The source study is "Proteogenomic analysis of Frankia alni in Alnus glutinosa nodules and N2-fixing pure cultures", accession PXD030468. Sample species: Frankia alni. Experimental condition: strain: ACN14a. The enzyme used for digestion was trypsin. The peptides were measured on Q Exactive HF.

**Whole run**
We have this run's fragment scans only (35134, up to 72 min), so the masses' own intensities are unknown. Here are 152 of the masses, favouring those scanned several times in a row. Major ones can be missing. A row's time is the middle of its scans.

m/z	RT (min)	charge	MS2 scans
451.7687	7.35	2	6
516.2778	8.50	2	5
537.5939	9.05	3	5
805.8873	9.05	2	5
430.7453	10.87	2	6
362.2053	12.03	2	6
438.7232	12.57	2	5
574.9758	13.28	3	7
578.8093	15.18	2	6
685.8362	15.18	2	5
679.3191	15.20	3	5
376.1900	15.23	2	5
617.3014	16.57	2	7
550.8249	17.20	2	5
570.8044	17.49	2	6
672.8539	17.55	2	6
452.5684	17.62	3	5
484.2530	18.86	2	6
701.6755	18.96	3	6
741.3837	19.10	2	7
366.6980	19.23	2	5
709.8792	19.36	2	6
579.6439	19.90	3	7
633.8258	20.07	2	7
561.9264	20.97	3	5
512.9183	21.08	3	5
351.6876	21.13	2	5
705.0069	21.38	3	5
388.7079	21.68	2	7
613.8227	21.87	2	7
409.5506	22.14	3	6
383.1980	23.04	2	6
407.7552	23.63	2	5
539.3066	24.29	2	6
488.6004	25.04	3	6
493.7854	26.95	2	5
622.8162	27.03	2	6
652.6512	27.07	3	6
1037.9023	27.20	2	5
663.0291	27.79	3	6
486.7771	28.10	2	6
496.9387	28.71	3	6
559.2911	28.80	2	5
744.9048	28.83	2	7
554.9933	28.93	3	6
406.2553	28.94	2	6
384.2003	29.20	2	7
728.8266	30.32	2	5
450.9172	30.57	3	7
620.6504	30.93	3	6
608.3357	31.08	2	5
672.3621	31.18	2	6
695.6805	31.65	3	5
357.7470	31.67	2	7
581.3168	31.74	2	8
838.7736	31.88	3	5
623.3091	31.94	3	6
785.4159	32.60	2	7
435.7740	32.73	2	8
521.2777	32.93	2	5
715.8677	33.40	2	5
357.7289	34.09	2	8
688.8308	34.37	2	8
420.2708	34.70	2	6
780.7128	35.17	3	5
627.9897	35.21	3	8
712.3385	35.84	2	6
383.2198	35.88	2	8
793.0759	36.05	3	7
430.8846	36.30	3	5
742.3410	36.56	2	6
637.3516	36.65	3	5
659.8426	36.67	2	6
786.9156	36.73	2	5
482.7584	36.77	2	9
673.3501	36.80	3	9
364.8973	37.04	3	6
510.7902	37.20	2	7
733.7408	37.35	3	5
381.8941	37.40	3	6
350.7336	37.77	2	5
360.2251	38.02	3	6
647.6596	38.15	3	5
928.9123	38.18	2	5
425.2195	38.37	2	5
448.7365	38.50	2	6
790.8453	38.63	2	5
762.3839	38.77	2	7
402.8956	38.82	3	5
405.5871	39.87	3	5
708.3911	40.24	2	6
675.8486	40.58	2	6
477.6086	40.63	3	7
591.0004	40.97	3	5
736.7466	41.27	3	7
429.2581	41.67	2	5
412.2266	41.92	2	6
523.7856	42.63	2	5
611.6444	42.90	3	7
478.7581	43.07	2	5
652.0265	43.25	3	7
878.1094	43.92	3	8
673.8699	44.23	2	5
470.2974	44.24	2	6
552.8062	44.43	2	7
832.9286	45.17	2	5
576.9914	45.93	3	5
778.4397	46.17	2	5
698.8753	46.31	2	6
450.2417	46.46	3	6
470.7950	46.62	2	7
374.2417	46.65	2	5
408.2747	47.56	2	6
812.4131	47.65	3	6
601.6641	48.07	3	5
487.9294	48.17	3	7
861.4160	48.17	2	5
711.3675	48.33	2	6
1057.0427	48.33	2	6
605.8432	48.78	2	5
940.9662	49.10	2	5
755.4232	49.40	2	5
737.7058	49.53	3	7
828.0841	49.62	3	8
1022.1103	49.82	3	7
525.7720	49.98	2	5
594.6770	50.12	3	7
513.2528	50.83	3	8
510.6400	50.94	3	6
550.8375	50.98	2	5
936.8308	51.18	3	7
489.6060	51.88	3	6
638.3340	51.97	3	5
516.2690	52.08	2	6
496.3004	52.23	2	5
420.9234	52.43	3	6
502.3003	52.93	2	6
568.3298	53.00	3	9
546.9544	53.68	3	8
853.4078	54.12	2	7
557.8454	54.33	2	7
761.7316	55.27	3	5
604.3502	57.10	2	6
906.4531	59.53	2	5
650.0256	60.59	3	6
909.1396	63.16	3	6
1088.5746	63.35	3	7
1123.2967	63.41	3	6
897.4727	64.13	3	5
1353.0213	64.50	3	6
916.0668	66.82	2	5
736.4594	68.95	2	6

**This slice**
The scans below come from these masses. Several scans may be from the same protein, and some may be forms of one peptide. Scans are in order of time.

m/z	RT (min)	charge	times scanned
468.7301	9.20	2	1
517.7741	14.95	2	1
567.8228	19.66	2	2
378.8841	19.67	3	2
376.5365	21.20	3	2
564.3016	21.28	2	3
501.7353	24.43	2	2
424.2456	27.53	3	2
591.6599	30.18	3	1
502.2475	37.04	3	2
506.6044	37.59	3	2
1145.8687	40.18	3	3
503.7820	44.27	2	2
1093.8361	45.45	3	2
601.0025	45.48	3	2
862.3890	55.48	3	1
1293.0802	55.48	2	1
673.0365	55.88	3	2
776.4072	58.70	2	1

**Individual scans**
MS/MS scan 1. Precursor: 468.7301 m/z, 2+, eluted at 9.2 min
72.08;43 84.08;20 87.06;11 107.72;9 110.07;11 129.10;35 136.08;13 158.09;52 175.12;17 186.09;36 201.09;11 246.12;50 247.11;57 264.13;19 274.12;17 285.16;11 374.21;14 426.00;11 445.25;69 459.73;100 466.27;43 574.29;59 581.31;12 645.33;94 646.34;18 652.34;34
Peptide: QYAEAQAR (very strong)
Ion assignments: 175.12 y1+, 374.21 y3+, 445.25 y4+, 574.29 y5+, 645.33 y6+, 158.09 y1-NH3+, 274.12 b2-H2O+, 264.13 a2+, 459.73 precursor-H2O++, 201.09 internal AE, 136.08 Imm-Y

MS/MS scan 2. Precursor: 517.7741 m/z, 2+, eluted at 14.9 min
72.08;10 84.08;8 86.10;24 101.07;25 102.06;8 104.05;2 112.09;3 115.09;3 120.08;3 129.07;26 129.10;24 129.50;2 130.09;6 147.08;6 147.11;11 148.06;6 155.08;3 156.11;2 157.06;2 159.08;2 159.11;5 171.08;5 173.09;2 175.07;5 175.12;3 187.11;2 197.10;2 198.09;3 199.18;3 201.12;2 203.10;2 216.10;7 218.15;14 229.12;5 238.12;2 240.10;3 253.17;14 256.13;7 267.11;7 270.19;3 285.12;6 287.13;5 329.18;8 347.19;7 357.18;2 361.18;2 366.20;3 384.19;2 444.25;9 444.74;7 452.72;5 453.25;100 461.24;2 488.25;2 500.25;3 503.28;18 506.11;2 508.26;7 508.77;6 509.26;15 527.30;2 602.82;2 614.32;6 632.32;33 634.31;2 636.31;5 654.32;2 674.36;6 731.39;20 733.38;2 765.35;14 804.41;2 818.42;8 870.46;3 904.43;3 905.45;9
Peptide: LREQFGRE (very strong)
Ion assignments: 148.06 y1+, 361.18 y3+, 508.26 y4+, 636.31 y5+, 765.35 y6+, 461.24 y7++, 270.19 b2+, 527.30 b4+, 674.36 b5+, 731.39 b6+, 366.20 b6++, 444.25 b7++, 287.13 y2-NH3+, 904.43 y7-NH3+, 452.72 y7-NH3++, 253.17 b2-NH3+, 870.46 b7-NH3+, 508.77 precursor-H2O++, 509.26 precursor-NH3++, 86.10 Imm-L/I, 101.07 Imm-Q, 102.06 Imm-E, 112.09 Imm-R-NH3, 120.08 Imm-F

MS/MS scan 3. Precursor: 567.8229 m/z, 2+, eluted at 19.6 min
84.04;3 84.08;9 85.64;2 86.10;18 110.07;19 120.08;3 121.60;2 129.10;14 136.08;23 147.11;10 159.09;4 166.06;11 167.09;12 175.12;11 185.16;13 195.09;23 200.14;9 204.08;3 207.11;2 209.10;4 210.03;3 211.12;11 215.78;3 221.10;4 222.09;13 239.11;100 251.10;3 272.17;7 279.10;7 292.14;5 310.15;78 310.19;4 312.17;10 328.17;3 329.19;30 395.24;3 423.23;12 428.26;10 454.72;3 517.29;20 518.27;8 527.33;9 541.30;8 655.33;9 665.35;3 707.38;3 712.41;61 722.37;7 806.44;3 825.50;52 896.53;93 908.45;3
Peptide: THAIGQVVPGR (very strong)
Ion assignments: 175.12 y1+, 329.19 y3+, 428.26 y4+, 527.33 y5+, 712.41 y7+, 825.50 y8+, 896.53 y9+, 517.29 y10++, 239.11 b2+, 310.15 b3+, 423.23 b4+, 707.38 b7+, 806.44 b8+, 312.17 y3-NH3+, 221.10 b2-H2O+, 292.14 b3-H2O+, 211.12 a2+, 395.24 a4+, 209.10 internal HA, 84.04 Imm-Q-NH3, 86.10 Imm-L/I, 110.07 Imm-H

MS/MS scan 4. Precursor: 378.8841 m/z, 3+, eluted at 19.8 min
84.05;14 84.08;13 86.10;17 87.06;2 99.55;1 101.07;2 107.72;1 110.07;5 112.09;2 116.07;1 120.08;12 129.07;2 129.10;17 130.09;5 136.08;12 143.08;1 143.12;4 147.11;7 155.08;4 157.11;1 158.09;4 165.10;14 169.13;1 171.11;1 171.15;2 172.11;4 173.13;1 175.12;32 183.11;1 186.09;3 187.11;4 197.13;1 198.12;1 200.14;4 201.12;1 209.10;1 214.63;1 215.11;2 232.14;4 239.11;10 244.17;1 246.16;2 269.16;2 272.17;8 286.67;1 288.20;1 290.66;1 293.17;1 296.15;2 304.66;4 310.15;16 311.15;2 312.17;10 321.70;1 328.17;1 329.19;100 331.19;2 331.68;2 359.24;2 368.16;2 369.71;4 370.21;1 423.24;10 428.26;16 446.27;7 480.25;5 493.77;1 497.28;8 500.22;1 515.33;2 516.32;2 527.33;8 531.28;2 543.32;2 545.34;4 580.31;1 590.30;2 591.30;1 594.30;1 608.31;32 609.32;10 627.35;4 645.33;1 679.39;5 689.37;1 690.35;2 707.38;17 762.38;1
Same neutral mass as scan 3, in a different charge state and at about the same time. Recurring here: scan 3's b2+, b3+, b4+, b7+, y1+, y3+, y4+ and y5+.
Peptide: THAIGQVVPGR (very strong)
Ion assignments: 175.12 y1+, 232.14 y2+, 329.19 y3+, 165.10 y3++, 428.26 y4+, 214.63 y4++, 527.33 y5+, 239.11 b2+, 310.15 b3+, 423.24 b4+, 480.25 b5+, 608.31 b6+, 304.66 b6++, 707.38 b7+, 157.11 y1-H2O+, 158.09 y1-NH3+, 215.11 y2-NH3+, 312.17 y3-NH3+, 590.30 b6-H2O+, 296.15 b6-NH3++, 689.37 b7-H2O+, 690.35 b7-NH3+, 679.39 a7+, 143.12 internal IG-CO, 155.08 internal PG, 169.13 internal VP-CO, 171.11 internal IG, 186.09 internal GQ, 197.13 internal VP, 209.10 internal HA, 370.21 internal AIGQ, 84.05 Imm-Q-NH3, 86.10 Imm-L/I, 101.07 Imm-Q, 110.07 Imm-H, 112.09 Imm-R-NH3

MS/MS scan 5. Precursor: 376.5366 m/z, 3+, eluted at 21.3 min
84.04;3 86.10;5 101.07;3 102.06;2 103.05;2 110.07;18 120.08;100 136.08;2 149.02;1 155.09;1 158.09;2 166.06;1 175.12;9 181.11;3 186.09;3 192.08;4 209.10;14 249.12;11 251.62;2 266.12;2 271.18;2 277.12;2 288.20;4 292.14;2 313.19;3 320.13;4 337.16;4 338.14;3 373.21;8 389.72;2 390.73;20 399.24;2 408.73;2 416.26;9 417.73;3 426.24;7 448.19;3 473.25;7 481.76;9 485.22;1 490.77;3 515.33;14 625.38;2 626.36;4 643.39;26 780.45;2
Peptide: FEAHQVQIR (very strong)
Ion assignments: 175.12 y1+, 288.20 y2+, 416.26 y3+, 515.33 y4+, 643.39 y5+, 780.45 y6+, 390.73 y6++, 426.24 y7++, 490.77 y8++, 277.12 b2+, 485.22 b4+, 158.09 y1-NH3+, 271.18 y2-NH3+, 399.24 y3-NH3+, 626.36 y5-NH3+, 417.73 y7-NH3++, 481.76 y8-H2O++, 249.12 a2+, 181.11 internal AH-CO, 209.10 internal AH, 266.12 internal HQ, 320.13 internal EAH-H2O, 337.16 internal AHQ, 338.14 internal EAH, 84.04 Imm-E-H2O, 86.10 Imm-L/I, 101.07 Imm-Q, 102.06 Imm-E, 110.07 Imm-H, 120.08 Imm-F

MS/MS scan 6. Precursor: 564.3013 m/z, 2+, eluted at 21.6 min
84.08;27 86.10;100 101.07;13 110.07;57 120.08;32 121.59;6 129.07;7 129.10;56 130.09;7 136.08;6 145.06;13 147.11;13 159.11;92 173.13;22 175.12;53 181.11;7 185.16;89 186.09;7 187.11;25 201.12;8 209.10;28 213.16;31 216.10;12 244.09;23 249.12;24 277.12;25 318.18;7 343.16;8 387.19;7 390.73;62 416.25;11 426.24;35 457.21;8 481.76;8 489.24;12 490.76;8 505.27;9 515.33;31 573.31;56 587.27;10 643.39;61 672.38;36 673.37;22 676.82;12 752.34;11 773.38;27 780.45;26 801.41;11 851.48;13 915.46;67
The same neutral mass as scan 5, at another charge and at about the same time. Shared peaks include scan 5's y1+, y3+, y4+, y5+, y6+, y6++, y7++ and y8++.
Peptide: FEAHQVQIR (very strong)
Ion assignments: 175.12 y1+, 416.25 y3+, 515.33 y4+, 643.39 y5+, 780.45 y6+, 390.73 y6++, 851.48 y7+, 426.24 y7++, 490.76 y8++, 277.12 b2+, 481.76 y8-H2O++, 249.12 a2+, 181.11 internal AH-CO, 209.10 internal AH, 86.10 Imm-L/I, 101.07 Imm-Q, 110.07 Imm-H, 120.08 Imm-F

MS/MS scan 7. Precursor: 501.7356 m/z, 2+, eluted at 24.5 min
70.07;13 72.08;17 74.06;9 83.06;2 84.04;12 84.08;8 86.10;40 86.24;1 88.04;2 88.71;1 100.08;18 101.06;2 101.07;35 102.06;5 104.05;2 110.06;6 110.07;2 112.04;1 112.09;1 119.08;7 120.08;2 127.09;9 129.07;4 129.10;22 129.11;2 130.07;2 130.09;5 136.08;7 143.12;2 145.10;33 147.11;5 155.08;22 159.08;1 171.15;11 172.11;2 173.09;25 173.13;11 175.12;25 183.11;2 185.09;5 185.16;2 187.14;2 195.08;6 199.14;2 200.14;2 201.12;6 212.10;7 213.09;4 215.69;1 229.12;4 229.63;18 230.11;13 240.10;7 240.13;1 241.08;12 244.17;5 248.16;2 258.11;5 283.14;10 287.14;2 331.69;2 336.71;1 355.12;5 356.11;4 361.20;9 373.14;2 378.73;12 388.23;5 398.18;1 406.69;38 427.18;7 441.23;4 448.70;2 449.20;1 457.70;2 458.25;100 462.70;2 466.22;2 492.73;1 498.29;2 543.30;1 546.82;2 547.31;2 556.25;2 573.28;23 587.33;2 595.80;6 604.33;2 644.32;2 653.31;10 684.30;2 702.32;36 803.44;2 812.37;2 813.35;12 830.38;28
Peptide: ATQEDPWR (very strong)
Ion assignments: 175.12 y1+, 361.20 y2+, 458.25 y3+, 573.28 y4+, 287.14 y4++, 702.32 y5+, 830.38 y6+, 466.22 y7++, 173.09 b2+, 441.23 y3-NH3+, 556.25 y4-NH3+, 812.37 y6-H2O+, 813.35 y6-NH3+, 406.69 y6-H2O++, 457.70 y7-NH3++, 155.08 b2-H2O+, 283.14 b3-H2O+, 145.10 a2+, 492.73 precursor-H2O++, 185.09 internal DP-CO, 212.10 internal TQ-H2O, 213.09 internal DP, 230.11 internal TQ, 240.10 internal QE-H2O, 258.11 internal QE, 355.12 internal QED-H2O, 373.14 internal QED, 70.07 Imm-P, 74.06 Imm-T, 84.04 Imm-E-H2O, 88.04 Imm-D, 101.07 Imm-Q, 102.06 Imm-E, 112.09 Imm-R-NH3, 129.11 Imm-R

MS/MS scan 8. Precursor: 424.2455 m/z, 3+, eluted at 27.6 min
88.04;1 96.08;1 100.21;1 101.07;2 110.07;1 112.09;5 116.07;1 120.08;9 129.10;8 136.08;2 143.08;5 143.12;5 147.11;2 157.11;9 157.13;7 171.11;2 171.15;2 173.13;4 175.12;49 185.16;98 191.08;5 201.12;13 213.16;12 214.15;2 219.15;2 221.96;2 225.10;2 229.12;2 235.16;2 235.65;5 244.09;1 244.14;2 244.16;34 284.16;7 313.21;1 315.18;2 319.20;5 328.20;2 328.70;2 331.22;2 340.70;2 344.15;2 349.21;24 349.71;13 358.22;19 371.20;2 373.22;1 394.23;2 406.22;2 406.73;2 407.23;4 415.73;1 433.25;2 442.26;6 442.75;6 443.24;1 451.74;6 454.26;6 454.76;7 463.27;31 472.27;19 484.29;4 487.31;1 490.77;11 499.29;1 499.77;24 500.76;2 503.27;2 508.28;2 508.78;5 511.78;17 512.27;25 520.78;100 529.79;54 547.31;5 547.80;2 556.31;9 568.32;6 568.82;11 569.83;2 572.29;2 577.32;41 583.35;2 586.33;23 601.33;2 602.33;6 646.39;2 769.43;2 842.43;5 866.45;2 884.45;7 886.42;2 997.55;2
Peptide: VIDIDLDRRR (very strong)
Ion assignments: 175.12 y1+, 331.22 y2+, 244.16 y3++, 358.22 y5++, 415.73 y6++, 472.27 y7++, 315.18 y7+++, 529.79 y8++, 586.33 y9++, 213.16 b2+, 157.11 y1-H2O+, 313.21 y2-H2O+, 235.65 y3-NH3++, 349.21 y5-H2O++, 349.71 y5-NH3++, 406.73 y6-H2O++, 463.27 y7-H2O++, 520.78 y8-H2O++, 577.32 y9-H2O++, 185.16 a2+, 201.12 internal ID-CO, 229.12 internal ID, 344.15 internal DID, 88.04 Imm-D, 112.09 Imm-R-NH3

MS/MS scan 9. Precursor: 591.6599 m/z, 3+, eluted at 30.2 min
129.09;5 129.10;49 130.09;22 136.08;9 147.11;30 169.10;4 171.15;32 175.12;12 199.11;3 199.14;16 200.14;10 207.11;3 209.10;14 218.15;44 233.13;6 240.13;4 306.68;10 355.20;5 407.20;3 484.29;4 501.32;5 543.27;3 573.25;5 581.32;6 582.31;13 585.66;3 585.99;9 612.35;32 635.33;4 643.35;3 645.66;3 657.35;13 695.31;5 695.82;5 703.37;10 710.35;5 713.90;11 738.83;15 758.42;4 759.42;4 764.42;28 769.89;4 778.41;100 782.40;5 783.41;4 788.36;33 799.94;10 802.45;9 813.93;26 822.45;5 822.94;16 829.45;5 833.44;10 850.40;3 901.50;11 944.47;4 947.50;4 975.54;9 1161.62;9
Peptide: VRDLQPYVGRELEAK (very strong)
Ion assignments: 147.11 y1+, 218.15 y2+, 802.45 y7+, 901.50 y8+, 1161.62 y10+, 581.32 y10++, 484.29 b4+, 612.35 b5+, 306.68 b5++, 355.20 b6++, 657.35 b11++, 713.90 b12++, 778.41 b13++, 813.93 b14++, 129.10 y1-H2O+, 130.09 y1-NH3+, 200.14 y2-H2O+, 585.66 precursor-H2O+++, 585.99 precursor-NH3+++, 136.08 Imm-Y

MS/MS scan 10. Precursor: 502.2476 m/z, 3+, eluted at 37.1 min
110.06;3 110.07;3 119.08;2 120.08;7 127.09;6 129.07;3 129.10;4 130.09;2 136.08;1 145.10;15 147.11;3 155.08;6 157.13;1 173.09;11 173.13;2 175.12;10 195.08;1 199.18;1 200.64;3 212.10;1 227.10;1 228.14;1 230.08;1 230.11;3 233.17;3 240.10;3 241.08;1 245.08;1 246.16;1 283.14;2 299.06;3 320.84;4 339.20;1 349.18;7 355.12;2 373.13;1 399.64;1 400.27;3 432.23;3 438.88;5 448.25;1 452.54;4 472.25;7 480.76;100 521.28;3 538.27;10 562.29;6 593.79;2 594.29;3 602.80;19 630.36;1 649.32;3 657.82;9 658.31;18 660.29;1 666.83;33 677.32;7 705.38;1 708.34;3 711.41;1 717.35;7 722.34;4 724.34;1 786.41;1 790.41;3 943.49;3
Compared with scan 7, the neutral mass is about 502.26 Da heavier. Shared peaks include scan 7's b2+ and y1+. Shifted by that mass, divided by the ion's charge: scan 7's y4++ to 538.27 (y8++ here), y7++ to 717.35 (y11++ here).
Peptide: ATQEDPWRQFAR (very strong)
Ion assignments: 175.12 y1+, 246.16 y2+, 521.28 y4+, 339.20 y5++, 432.23 y6++, 480.76 y7++, 538.27 y8++, 602.80 y9++, 666.83 y10++, 717.35 y11++, 173.09 b2+, 943.49 y7-NH3+, 472.25 y7-NH3++, 593.79 y9-H2O++, 657.82 y10-H2O++, 658.31 y10-NH3++, 708.34 y11-H2O++, 155.08 b2-H2O+, 283.14 b3-H2O+, 145.10 a2+, 212.10 internal TQ-H2O, 230.11 internal TQ, 245.08 internal ED, 355.12 internal QED-H2O, 373.13 internal QED, 786.41 internal PWRQFA, 120.08 Imm-F, 594.29 y9-H2O++ isotope

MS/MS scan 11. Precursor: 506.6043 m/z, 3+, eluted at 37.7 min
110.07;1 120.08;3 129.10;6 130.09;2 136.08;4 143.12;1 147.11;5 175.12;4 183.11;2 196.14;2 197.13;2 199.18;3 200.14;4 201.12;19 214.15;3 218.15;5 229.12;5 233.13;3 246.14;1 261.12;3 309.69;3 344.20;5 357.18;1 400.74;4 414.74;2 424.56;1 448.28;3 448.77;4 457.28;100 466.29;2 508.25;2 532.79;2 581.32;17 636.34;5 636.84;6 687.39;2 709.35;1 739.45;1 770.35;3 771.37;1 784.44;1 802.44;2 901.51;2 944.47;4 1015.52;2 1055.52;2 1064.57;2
Against scan 9, the neutral mass is about 255.17 Da lighter. The peaks in common include that scan's y1+, y2+, y7+, y8+ and y10++. Moved by the same mass: scan 9's b4+ to 229.12 (b2+ here), b5+ to 357.18 (b3+ here).
Peptide: DLQPYVGRELEAK (very strong)
Ion assignments: 147.11 y1+, 218.15 y2+, 802.44 y7+, 901.51 y8+, 1064.57 y9+, 532.79 y9++, 581.32 y10++, 229.12 b2+, 357.18 b3+, 129.10 y1-H2O+, 130.09 y1-NH3+, 200.14 y2-H2O+, 636.34 y11-H2O++, 636.84 y11-NH3++, 201.12 a2+, 136.08 Imm-Y

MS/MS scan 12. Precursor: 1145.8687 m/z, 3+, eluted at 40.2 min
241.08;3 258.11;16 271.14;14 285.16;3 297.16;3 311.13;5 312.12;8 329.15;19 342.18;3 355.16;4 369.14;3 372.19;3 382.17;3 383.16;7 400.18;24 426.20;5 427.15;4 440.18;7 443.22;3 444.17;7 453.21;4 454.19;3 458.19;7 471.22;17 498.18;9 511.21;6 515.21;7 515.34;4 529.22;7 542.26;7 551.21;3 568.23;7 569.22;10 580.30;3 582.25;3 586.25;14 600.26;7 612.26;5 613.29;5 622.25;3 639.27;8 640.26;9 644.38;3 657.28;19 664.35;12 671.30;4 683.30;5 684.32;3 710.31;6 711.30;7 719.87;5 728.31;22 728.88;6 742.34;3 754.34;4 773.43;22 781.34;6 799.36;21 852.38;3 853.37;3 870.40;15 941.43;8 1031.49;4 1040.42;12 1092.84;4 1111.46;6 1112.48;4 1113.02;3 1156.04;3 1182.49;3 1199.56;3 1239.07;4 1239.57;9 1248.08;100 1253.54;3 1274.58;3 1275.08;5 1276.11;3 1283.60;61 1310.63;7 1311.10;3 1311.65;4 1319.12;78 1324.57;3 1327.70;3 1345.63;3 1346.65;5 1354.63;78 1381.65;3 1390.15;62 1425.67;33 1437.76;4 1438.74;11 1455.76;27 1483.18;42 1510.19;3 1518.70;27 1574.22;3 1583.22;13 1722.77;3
Peptide: AAQEADAAAAAPSSYTSSQSDQPASAIDEEALRR (very strong)
Ion assignments: 515.34 y4+, 644.38 y5+, 773.43 y6+, 580.30 y10++, 1327.70 y12+, 664.35 y12++, 1455.76 y13+, 1156.04 y21++, 1199.56 y22++, 1248.08 y23++, 1283.60 y24++, 1319.12 y25++, 1354.63 y26++, 1390.15 y27++, 1425.67 y28++, 1483.18 y29++, 1518.70 y30++, 1583.22 y31++, 271.14 b3+, 400.18 b4+, 471.22 b5+, 586.25 b6+, 657.28 b7+, 728.31 b8+, 799.36 b9+, 870.40 b10+, 941.43 b11+, 1437.76 y13-H2O+, 1438.74 y13-NH3+, 719.87 y13-NH3++, 1239.07 y23-H2O++, 1239.57 y23-NH3++, 1274.58 y24-H2O++, 1275.08 y24-NH3++, 1310.63 y25-NH3++, 1345.63 y26-H2O++, 1381.65 y27-NH3++, 1510.19 y30-NH3++, 1574.22 y31-H2O++, 382.17 b4-H2O+, 383.16 b4-NH3+, 453.21 b5-H2O+, 454.19 b5-NH3+, 568.23 b6-H2O+, 569.22 b6-NH3+, 639.27 b7-H2O+, 640.26 b7-NH3+, 710.31 b8-H2O+, 711.30 b8-NH3+, 781.34 b9-H2O+, 852.38 b10-H2O+, 853.37 b10-NH3+, 372.19 a4+, 443.22 a5+, 258.11 internal QE, 285.16 internal AAAA, 297.16 internal QPA, 311.13 internal AQE-H2O, 329.15 internal AQE, 444.17 internal QEAD

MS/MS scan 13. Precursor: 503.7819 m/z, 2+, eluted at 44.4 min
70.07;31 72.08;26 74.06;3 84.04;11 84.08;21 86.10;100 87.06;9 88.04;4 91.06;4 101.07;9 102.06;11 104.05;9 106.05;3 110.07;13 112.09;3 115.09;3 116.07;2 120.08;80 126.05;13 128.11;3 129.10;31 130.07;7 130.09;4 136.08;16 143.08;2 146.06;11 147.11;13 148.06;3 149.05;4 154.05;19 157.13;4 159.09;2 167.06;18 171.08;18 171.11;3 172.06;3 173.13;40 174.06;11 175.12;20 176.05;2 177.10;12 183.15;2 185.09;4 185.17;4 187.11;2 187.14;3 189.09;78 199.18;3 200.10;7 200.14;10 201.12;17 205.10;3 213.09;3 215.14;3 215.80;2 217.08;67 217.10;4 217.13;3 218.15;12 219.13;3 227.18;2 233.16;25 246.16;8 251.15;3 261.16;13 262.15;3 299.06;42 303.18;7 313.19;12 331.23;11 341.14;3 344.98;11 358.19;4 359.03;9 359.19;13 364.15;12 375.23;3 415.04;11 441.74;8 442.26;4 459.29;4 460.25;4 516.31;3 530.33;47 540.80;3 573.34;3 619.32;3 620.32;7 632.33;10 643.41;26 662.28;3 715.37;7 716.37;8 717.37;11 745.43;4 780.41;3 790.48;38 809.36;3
Peptide: SEFLAQLAK (very strong)
Ion assignments: 147.11 y1+, 218.15 y2+, 331.23 y3+, 459.29 y4+, 530.33 y5+, 643.41 y6+, 790.48 y7+, 217.08 b2+, 364.15 b3+, 129.10 y1-H2O+, 130.09 y1-NH3+, 200.14 y2-H2O+, 201.12 y2-NH3+, 442.26 y4-NH3+, 189.09 a2+, 200.10 internal AQ, 233.16 internal FL-CO, 261.16 internal FL, 313.19 internal LAQ, 460.25 internal FLAQ, 84.04 Imm-E-H2O, 84.08 Imm-K-NH3, 86.10 Imm-L/I, 101.07 Imm-Q, 102.06 Imm-E, 120.08 Imm-F

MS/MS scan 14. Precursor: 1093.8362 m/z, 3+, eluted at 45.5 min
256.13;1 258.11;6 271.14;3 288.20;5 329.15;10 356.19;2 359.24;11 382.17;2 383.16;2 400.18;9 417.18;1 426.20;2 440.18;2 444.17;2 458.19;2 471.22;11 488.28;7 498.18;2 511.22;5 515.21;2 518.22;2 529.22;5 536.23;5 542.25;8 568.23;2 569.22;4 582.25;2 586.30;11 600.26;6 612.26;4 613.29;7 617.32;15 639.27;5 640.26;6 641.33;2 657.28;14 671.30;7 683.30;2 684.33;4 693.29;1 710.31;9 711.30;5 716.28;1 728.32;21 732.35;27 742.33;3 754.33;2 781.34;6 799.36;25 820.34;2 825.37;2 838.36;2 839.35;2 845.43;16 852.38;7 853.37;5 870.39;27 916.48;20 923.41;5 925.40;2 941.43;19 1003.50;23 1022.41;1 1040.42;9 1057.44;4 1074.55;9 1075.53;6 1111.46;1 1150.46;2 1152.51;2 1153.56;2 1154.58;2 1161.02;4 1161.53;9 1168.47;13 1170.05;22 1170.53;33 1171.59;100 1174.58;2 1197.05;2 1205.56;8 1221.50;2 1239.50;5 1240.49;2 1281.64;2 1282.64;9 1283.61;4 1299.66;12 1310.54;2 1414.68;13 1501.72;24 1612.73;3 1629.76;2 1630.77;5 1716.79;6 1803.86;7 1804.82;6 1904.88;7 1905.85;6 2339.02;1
Relative to scan 12, this peptide measures about 156.10 Da lighter. The peaks in common include that scan's b3+, b4+, b5+, b7+, b8+, b9+, b10+ and b11+. Moved by the same mass, divided by the ion's charge: that scan's y4+ to 359.24 (y3+ here), y5+ to 488.28 (y4+ here), y6+ to 617.32 (y5+ here), y12+ to 1171.59 (y11+ here), y12++ to 586.30 (y11++ here).
Peptide: AAQEADAAAAAPSSYTSSQSDQPASAIDEEALR (very strong)
Ion assignments: 288.20 y2+, 359.24 y3+, 488.28 y4+, 617.32 y5+, 732.35 y6+, 845.43 y7+, 916.48 y8+, 1003.50 y9+, 1074.55 y10+, 1171.59 y11+, 586.30 y11++, 1299.66 y12+, 1414.68 y13+, 1501.72 y14+, 1629.76 y15+, 1716.79 y16+, 1803.86 y17+, 1904.88 y18+, 2339.02 y22+, 1170.05 y22++, 1205.56 y23++, 271.14 b3+, 400.18 b4+, 471.22 b5+, 657.28 b7+, 728.32 b8+, 799.36 b9+, 870.39 b10+, 941.43 b11+, 1154.58 y11-NH3+, 1281.64 y12-H2O+, 1282.64 y12-NH3+, 641.33 y12-H2O++, 1612.73 y15-NH3+, 1161.02 y22-H2O++, 1161.53 y22-NH3++, 1197.05 y23-NH3++, 382.17 b4-H2O+, 383.16 b4-NH3+, 568.23 b6-H2O+, 569.22 b6-NH3+, 639.27 b7-H2O+, 640.26 b7-NH3+, 710.31 b8-H2O+, 711.30 b8-NH3+, 781.34 b9-H2O+, 852.38 b10-H2O+, 853.37 b10-NH3+, 923.41 b11-H2O+, 256.13 internal APS, 258.11 internal QE, 329.15 internal AQE, 536.23 internal PSSYT

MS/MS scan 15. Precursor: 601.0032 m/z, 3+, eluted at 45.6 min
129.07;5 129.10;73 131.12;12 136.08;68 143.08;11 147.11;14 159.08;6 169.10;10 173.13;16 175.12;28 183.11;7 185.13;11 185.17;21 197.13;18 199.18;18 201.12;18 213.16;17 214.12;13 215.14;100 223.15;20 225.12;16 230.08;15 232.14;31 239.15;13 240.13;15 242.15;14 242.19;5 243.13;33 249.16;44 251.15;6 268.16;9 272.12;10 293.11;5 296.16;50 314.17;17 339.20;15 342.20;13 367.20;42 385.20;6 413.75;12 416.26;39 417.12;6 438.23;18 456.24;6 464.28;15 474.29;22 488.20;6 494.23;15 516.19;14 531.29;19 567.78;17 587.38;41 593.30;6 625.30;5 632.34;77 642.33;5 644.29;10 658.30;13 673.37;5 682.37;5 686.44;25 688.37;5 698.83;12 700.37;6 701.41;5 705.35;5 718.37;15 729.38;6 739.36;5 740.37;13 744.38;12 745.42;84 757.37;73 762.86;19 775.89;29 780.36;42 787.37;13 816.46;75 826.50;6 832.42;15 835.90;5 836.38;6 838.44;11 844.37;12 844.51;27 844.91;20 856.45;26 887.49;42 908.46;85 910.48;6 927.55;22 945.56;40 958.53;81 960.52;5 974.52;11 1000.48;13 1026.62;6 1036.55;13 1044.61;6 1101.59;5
Peptide: LKDEDGVVTGTVIEVVK (very strong)
Ion assignments: 147.11 y1+, 173.13 y3++, 474.29 y4+, 587.38 y5+, 686.44 y6+, 844.51 y8+, 945.56 y9+, 1044.61 y10+, 242.19 b2+, 658.30 b6+, 757.37 b7+, 856.45 b8+, 129.10 y1-H2O+, 826.50 y8-H2O+, 413.75 y8-H2O++, 927.55 y9-H2O+, 464.28 y9-H2O++, 1026.62 y10-H2O+, 339.20 b3-H2O+, 739.36 b7-H2O+, 838.44 b8-H2O+

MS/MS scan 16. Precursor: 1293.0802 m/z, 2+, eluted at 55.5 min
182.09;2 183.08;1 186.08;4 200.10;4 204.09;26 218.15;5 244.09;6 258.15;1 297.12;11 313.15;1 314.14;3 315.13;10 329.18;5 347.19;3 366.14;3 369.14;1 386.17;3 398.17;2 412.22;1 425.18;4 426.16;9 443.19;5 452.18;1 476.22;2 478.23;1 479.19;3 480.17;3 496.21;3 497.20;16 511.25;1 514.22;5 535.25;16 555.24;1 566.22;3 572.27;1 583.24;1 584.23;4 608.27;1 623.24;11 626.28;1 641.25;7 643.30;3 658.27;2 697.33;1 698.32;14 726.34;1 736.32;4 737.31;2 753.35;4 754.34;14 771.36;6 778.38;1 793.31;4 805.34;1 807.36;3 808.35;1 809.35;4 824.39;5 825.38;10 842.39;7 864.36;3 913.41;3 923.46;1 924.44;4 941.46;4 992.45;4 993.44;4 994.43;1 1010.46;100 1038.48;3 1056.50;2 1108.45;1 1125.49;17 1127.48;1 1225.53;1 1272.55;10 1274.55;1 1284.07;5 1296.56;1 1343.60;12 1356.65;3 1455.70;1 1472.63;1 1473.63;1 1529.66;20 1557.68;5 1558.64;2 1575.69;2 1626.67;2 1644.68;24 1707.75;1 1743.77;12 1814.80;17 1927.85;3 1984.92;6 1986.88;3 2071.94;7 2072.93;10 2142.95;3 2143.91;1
Peptide: QANEASGLAVDGEAFDPSQYGMEAK (very strong)
Ion assignments: 218.15 y2+, 347.19 y3+, 478.23 y4+, 535.25 y5+, 698.32 y6+, 913.41 y8+, 1010.46 y9+, 1125.49 y10+, 1272.55 y11+, 1343.60 y12+, 1472.63 y13+, 1529.66 y14+, 1644.68 y15+, 1743.77 y16+, 1814.80 y17+, 1927.85 y18+, 1984.92 y19+, 2071.94 y20+, 2142.95 y21+, 200.10 b2+, 314.14 b3+, 443.19 b4+, 514.22 b5+, 658.27 b7+, 771.36 b8+, 842.39 b9+, 941.46 b10+, 1056.50 b11+, 1575.69 b16+, 329.18 y3-H2O+, 808.35 y7-H2O+, 809.35 y7-NH3+, 992.45 y9-H2O+, 993.44 y9-NH3+, 1108.45 y10-NH3+, 1626.67 y15-H2O+, 182.09 b2-H2O+, 183.08 b2-NH3+, 297.12 b3-NH3+, 425.18 b4-H2O+, 426.16 b4-NH3+, 496.21 b5-H2O+, 497.20 b5-NH3+, 583.24 b6-H2O+, 584.23 b6-NH3+, 641.25 b7-NH3+, 753.35 b8-H2O+, 754.34 b8-NH3+, 824.39 b9-H2O+, 825.38 b9-NH3+, 923.46 b10-H2O+, 924.44 b10-NH3+, 1038.48 b11-H2O+, 1225.53 b13-NH3+, 1296.56 b14-NH3+, 1557.68 b16-H2O+, 1558.64 b16-NH3+, 1284.07 precursor-H2O++, 244.09 internal NE, 258.15 internal SGL, 313.15 internal PSQ, 315.13 internal ANE, 386.17 internal ANEA, 476.22 internal PSQY, 1473.63 y13+ isotope, 2072.93 y20+ isotope

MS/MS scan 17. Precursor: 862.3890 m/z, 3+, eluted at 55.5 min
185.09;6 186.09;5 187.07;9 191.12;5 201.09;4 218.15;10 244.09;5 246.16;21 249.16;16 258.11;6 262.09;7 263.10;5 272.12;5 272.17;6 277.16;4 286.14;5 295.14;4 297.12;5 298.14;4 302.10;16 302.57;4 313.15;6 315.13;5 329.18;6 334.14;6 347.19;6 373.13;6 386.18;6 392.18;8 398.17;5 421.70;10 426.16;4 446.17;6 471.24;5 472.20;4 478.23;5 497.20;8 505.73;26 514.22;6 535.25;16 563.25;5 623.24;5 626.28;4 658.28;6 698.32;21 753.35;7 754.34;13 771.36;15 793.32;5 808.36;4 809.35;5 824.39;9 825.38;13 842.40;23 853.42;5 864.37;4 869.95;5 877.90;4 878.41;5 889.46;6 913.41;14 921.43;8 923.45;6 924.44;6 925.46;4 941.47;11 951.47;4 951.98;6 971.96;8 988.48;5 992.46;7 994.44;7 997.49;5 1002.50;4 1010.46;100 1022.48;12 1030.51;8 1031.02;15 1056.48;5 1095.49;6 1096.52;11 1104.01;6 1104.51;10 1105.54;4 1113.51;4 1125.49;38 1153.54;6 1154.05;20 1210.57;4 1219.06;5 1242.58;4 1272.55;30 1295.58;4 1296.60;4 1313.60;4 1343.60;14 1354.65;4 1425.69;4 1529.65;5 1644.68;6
Same neutral mass as scan 16, at another charge and at about the same time. The peaks in common include that scan's y6+, y8+, y9+, y10+, y11+, y12+, y14+ and y15+.
Peptide: QANEASGLAVDGEAFDPSQYGMEAK (very strong)
Ion assignments: 218.15 y2+, 347.19 y3+, 478.23 y4+, 535.25 y5+, 698.32 y6+, 913.41 y8+, 1010.46 y9+, 505.73 y9++, 1125.49 y10+, 563.25 y10++, 1272.55 y11+, 1343.60 y12+, 1529.65 y14+, 1644.68 y15+, 514.22 b5+, 658.28 b7+, 771.36 b8+, 842.40 b9+, 941.47 b10+, 1056.48 b11+, 1113.51 b12+, 1313.60 b14+, 329.18 y3-H2O+, 808.36 y7-H2O+, 809.35 y7-NH3+, 992.46 y9-H2O+, 297.12 b3-NH3+, 426.16 b4-NH3+, 497.20 b5-NH3+, 753.35 b8-H2O+, 754.34 b8-NH3+, 824.39 b9-H2O+, 825.38 b9-NH3+, 923.45 b10-H2O+, 924.44 b10-NH3+, 1295.58 b14-H2O+, 185.09 internal PS, 186.09 internal AN, 187.07 internal GE, 201.09 internal EA, 244.09 internal NE, 258.11 internal GEA, 263.10 internal FD, 272.12 internal VDG, 286.14 internal AVD, 295.14 internal PSQ-H2O, 302.10 internal DGE, 313.15 internal PSQ, 315.13 internal ANE, 334.14 internal AFD, 373.13 internal DGEA, 1296.60 b14-H2O+ isotope

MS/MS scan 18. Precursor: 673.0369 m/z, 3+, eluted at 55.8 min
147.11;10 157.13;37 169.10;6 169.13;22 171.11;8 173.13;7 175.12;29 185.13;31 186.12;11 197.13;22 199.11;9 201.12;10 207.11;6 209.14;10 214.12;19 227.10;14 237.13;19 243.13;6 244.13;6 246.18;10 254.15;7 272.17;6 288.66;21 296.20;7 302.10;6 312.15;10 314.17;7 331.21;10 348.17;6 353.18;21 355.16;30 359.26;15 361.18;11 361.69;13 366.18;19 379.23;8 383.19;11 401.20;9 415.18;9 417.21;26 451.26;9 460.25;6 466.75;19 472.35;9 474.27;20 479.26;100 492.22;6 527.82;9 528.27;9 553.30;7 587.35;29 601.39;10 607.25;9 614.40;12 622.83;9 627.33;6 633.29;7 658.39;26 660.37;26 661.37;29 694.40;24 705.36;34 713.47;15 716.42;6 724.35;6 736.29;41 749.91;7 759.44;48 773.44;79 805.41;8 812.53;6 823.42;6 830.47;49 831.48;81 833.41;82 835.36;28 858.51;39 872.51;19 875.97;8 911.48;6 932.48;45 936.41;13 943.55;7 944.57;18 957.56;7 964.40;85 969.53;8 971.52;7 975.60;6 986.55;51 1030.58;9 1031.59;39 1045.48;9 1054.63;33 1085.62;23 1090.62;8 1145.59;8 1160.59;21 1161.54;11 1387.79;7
Peptide: HVEIPEQVVNVGDEILVK (very strong)
Ion assignments: 147.11 y1+, 246.18 y2+, 359.26 y3+, 472.35 y4+, 601.39 y5+, 716.42 y6+, 773.44 y7+, 872.51 y8+, 986.55 y9+, 1085.62 y10+, 237.13 b2+, 366.18 b3+, 479.26 b4+, 288.66 b5++, 705.36 b6+, 353.18 b6++, 833.41 b7+, 417.21 b7++, 932.48 b8+, 466.75 b8++, 1145.59 b10+, 622.83 b11++, 969.53 y9-NH3+, 348.17 b3-H2O+, 209.14 a2+, 451.26 a4+, 302.10 internal GDE, 355.16 internal PEQ, 415.18 internal GDEI, 553.30 internal PEQVV
Likely interfering peptide: TPASFEPSIDYVVTKIPR (3+), giving 175.12 y1+, 199.11 b2+, 614.40 y5+, 633.29 b6+, 713.47 y6+, 812.53 y7+, 975.60 y8+, 1045.48 b10+, 1090.62 y9+, 1387.79 y12+

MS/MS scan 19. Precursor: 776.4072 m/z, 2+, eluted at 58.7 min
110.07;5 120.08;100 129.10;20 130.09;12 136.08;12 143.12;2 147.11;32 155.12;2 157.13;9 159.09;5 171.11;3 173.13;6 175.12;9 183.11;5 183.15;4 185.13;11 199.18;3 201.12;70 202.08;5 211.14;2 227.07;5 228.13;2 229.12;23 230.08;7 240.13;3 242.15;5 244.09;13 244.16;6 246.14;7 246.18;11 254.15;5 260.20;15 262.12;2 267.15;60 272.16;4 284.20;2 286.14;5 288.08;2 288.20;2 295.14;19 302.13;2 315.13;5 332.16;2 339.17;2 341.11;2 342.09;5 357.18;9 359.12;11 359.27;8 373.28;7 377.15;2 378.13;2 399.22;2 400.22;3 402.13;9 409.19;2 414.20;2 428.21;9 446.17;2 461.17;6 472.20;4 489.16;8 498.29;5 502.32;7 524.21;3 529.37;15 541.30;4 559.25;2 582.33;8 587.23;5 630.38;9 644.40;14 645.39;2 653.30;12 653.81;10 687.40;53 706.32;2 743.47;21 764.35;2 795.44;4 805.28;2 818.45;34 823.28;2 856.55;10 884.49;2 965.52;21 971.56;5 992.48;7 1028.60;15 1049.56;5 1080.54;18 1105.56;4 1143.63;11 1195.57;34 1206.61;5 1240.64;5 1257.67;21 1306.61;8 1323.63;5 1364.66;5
Peptide: FFNDGDIVDGIIVK (very strong)
Ion assignments: 147.11 y1+, 246.18 y2+, 359.27 y3+, 529.37 y5+, 644.40 y6+, 743.47 y7+, 856.55 y8+, 971.56 y9+, 1028.60 y10+, 1143.63 y11+, 1257.67 y12+, 295.14 b2+, 409.19 b3+, 524.21 b4+, 1306.61 b12+, 129.10 y1-H2O+, 130.09 y1-NH3+, 1240.64 y12-NH3+, 267.15 a2+, 284.20 internal GII, 286.14 internal GDI, 288.08 internal DGD, 377.15 internal FND, 399.22 internal DGII, 402.13 internal NDGD, 120.08 Imm-F
Likely interfering peptide: DLQDDFMGGAEIIK (2+), giving 229.12 b2+, 260.20 y2+, 357.18 b3+, 373.28 y3+, 472.20 b4+, 502.32 y4+, 587.23 b5+, 630.38 y6+, 687.40 y7+, 818.45 y8+, 965.52 y9+, 1080.54 y10+, 1195.57 y11+, 1323.63 y12+

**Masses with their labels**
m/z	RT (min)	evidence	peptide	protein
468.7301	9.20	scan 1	QYAEAQAR	rpsA
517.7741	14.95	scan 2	LREQFGRE	rpsA
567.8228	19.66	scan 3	THAIGQVVPGR	rpsA
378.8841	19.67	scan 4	THAIGQVVPGR	rpsA
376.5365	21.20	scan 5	FEAHQVQIR	rpsA
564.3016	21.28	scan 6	FEAHQVQIR	rpsA
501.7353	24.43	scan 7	ATQEDPWR	rpsA
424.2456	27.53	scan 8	VIDIDLDRRR	rpsA
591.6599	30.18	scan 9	VRDLQPYVGRELEAK	rpsA
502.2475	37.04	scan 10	ATQEDPWRQFAR	rpsA
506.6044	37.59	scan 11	DLQPYVGRELEAK	rpsA
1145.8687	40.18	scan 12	AAQEADAAAAAPSSYTSSQSDQPASAIDEEALRR	rpsA
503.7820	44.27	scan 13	SEFLAQLAK	rpsA
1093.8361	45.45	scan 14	AAQEADAAAAAPSSYTSSQSDQPASAIDEEALR	rpsA
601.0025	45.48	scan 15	LKDEDGVVTGTVIEVVK	rpsA
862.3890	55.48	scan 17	QANEASGLAVDGEAFDPSQYGMEAK	rpsA
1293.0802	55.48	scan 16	QANEASGLAVDGEAFDPSQYGMEAK	rpsA
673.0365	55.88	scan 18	HVEIPEQVVNVGDEILVK	rpsA
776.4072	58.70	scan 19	FFNDGDIVDGIIVK	rpsA

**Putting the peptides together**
- Scans 1, 2, 3, 4, 5, 6, 7, 8, 9, 10, 11, 12, 13, 14, 15, 16, 17, 18 and 19: 16 peptides of Small ribosomal subunit protein bS1 (rpsA, Q0RPU6). These scans cover residues 70-83, 157-173, 196-210, 238-246, 316-338, 368-395, 402-426 and 460-518 of its 518 residues.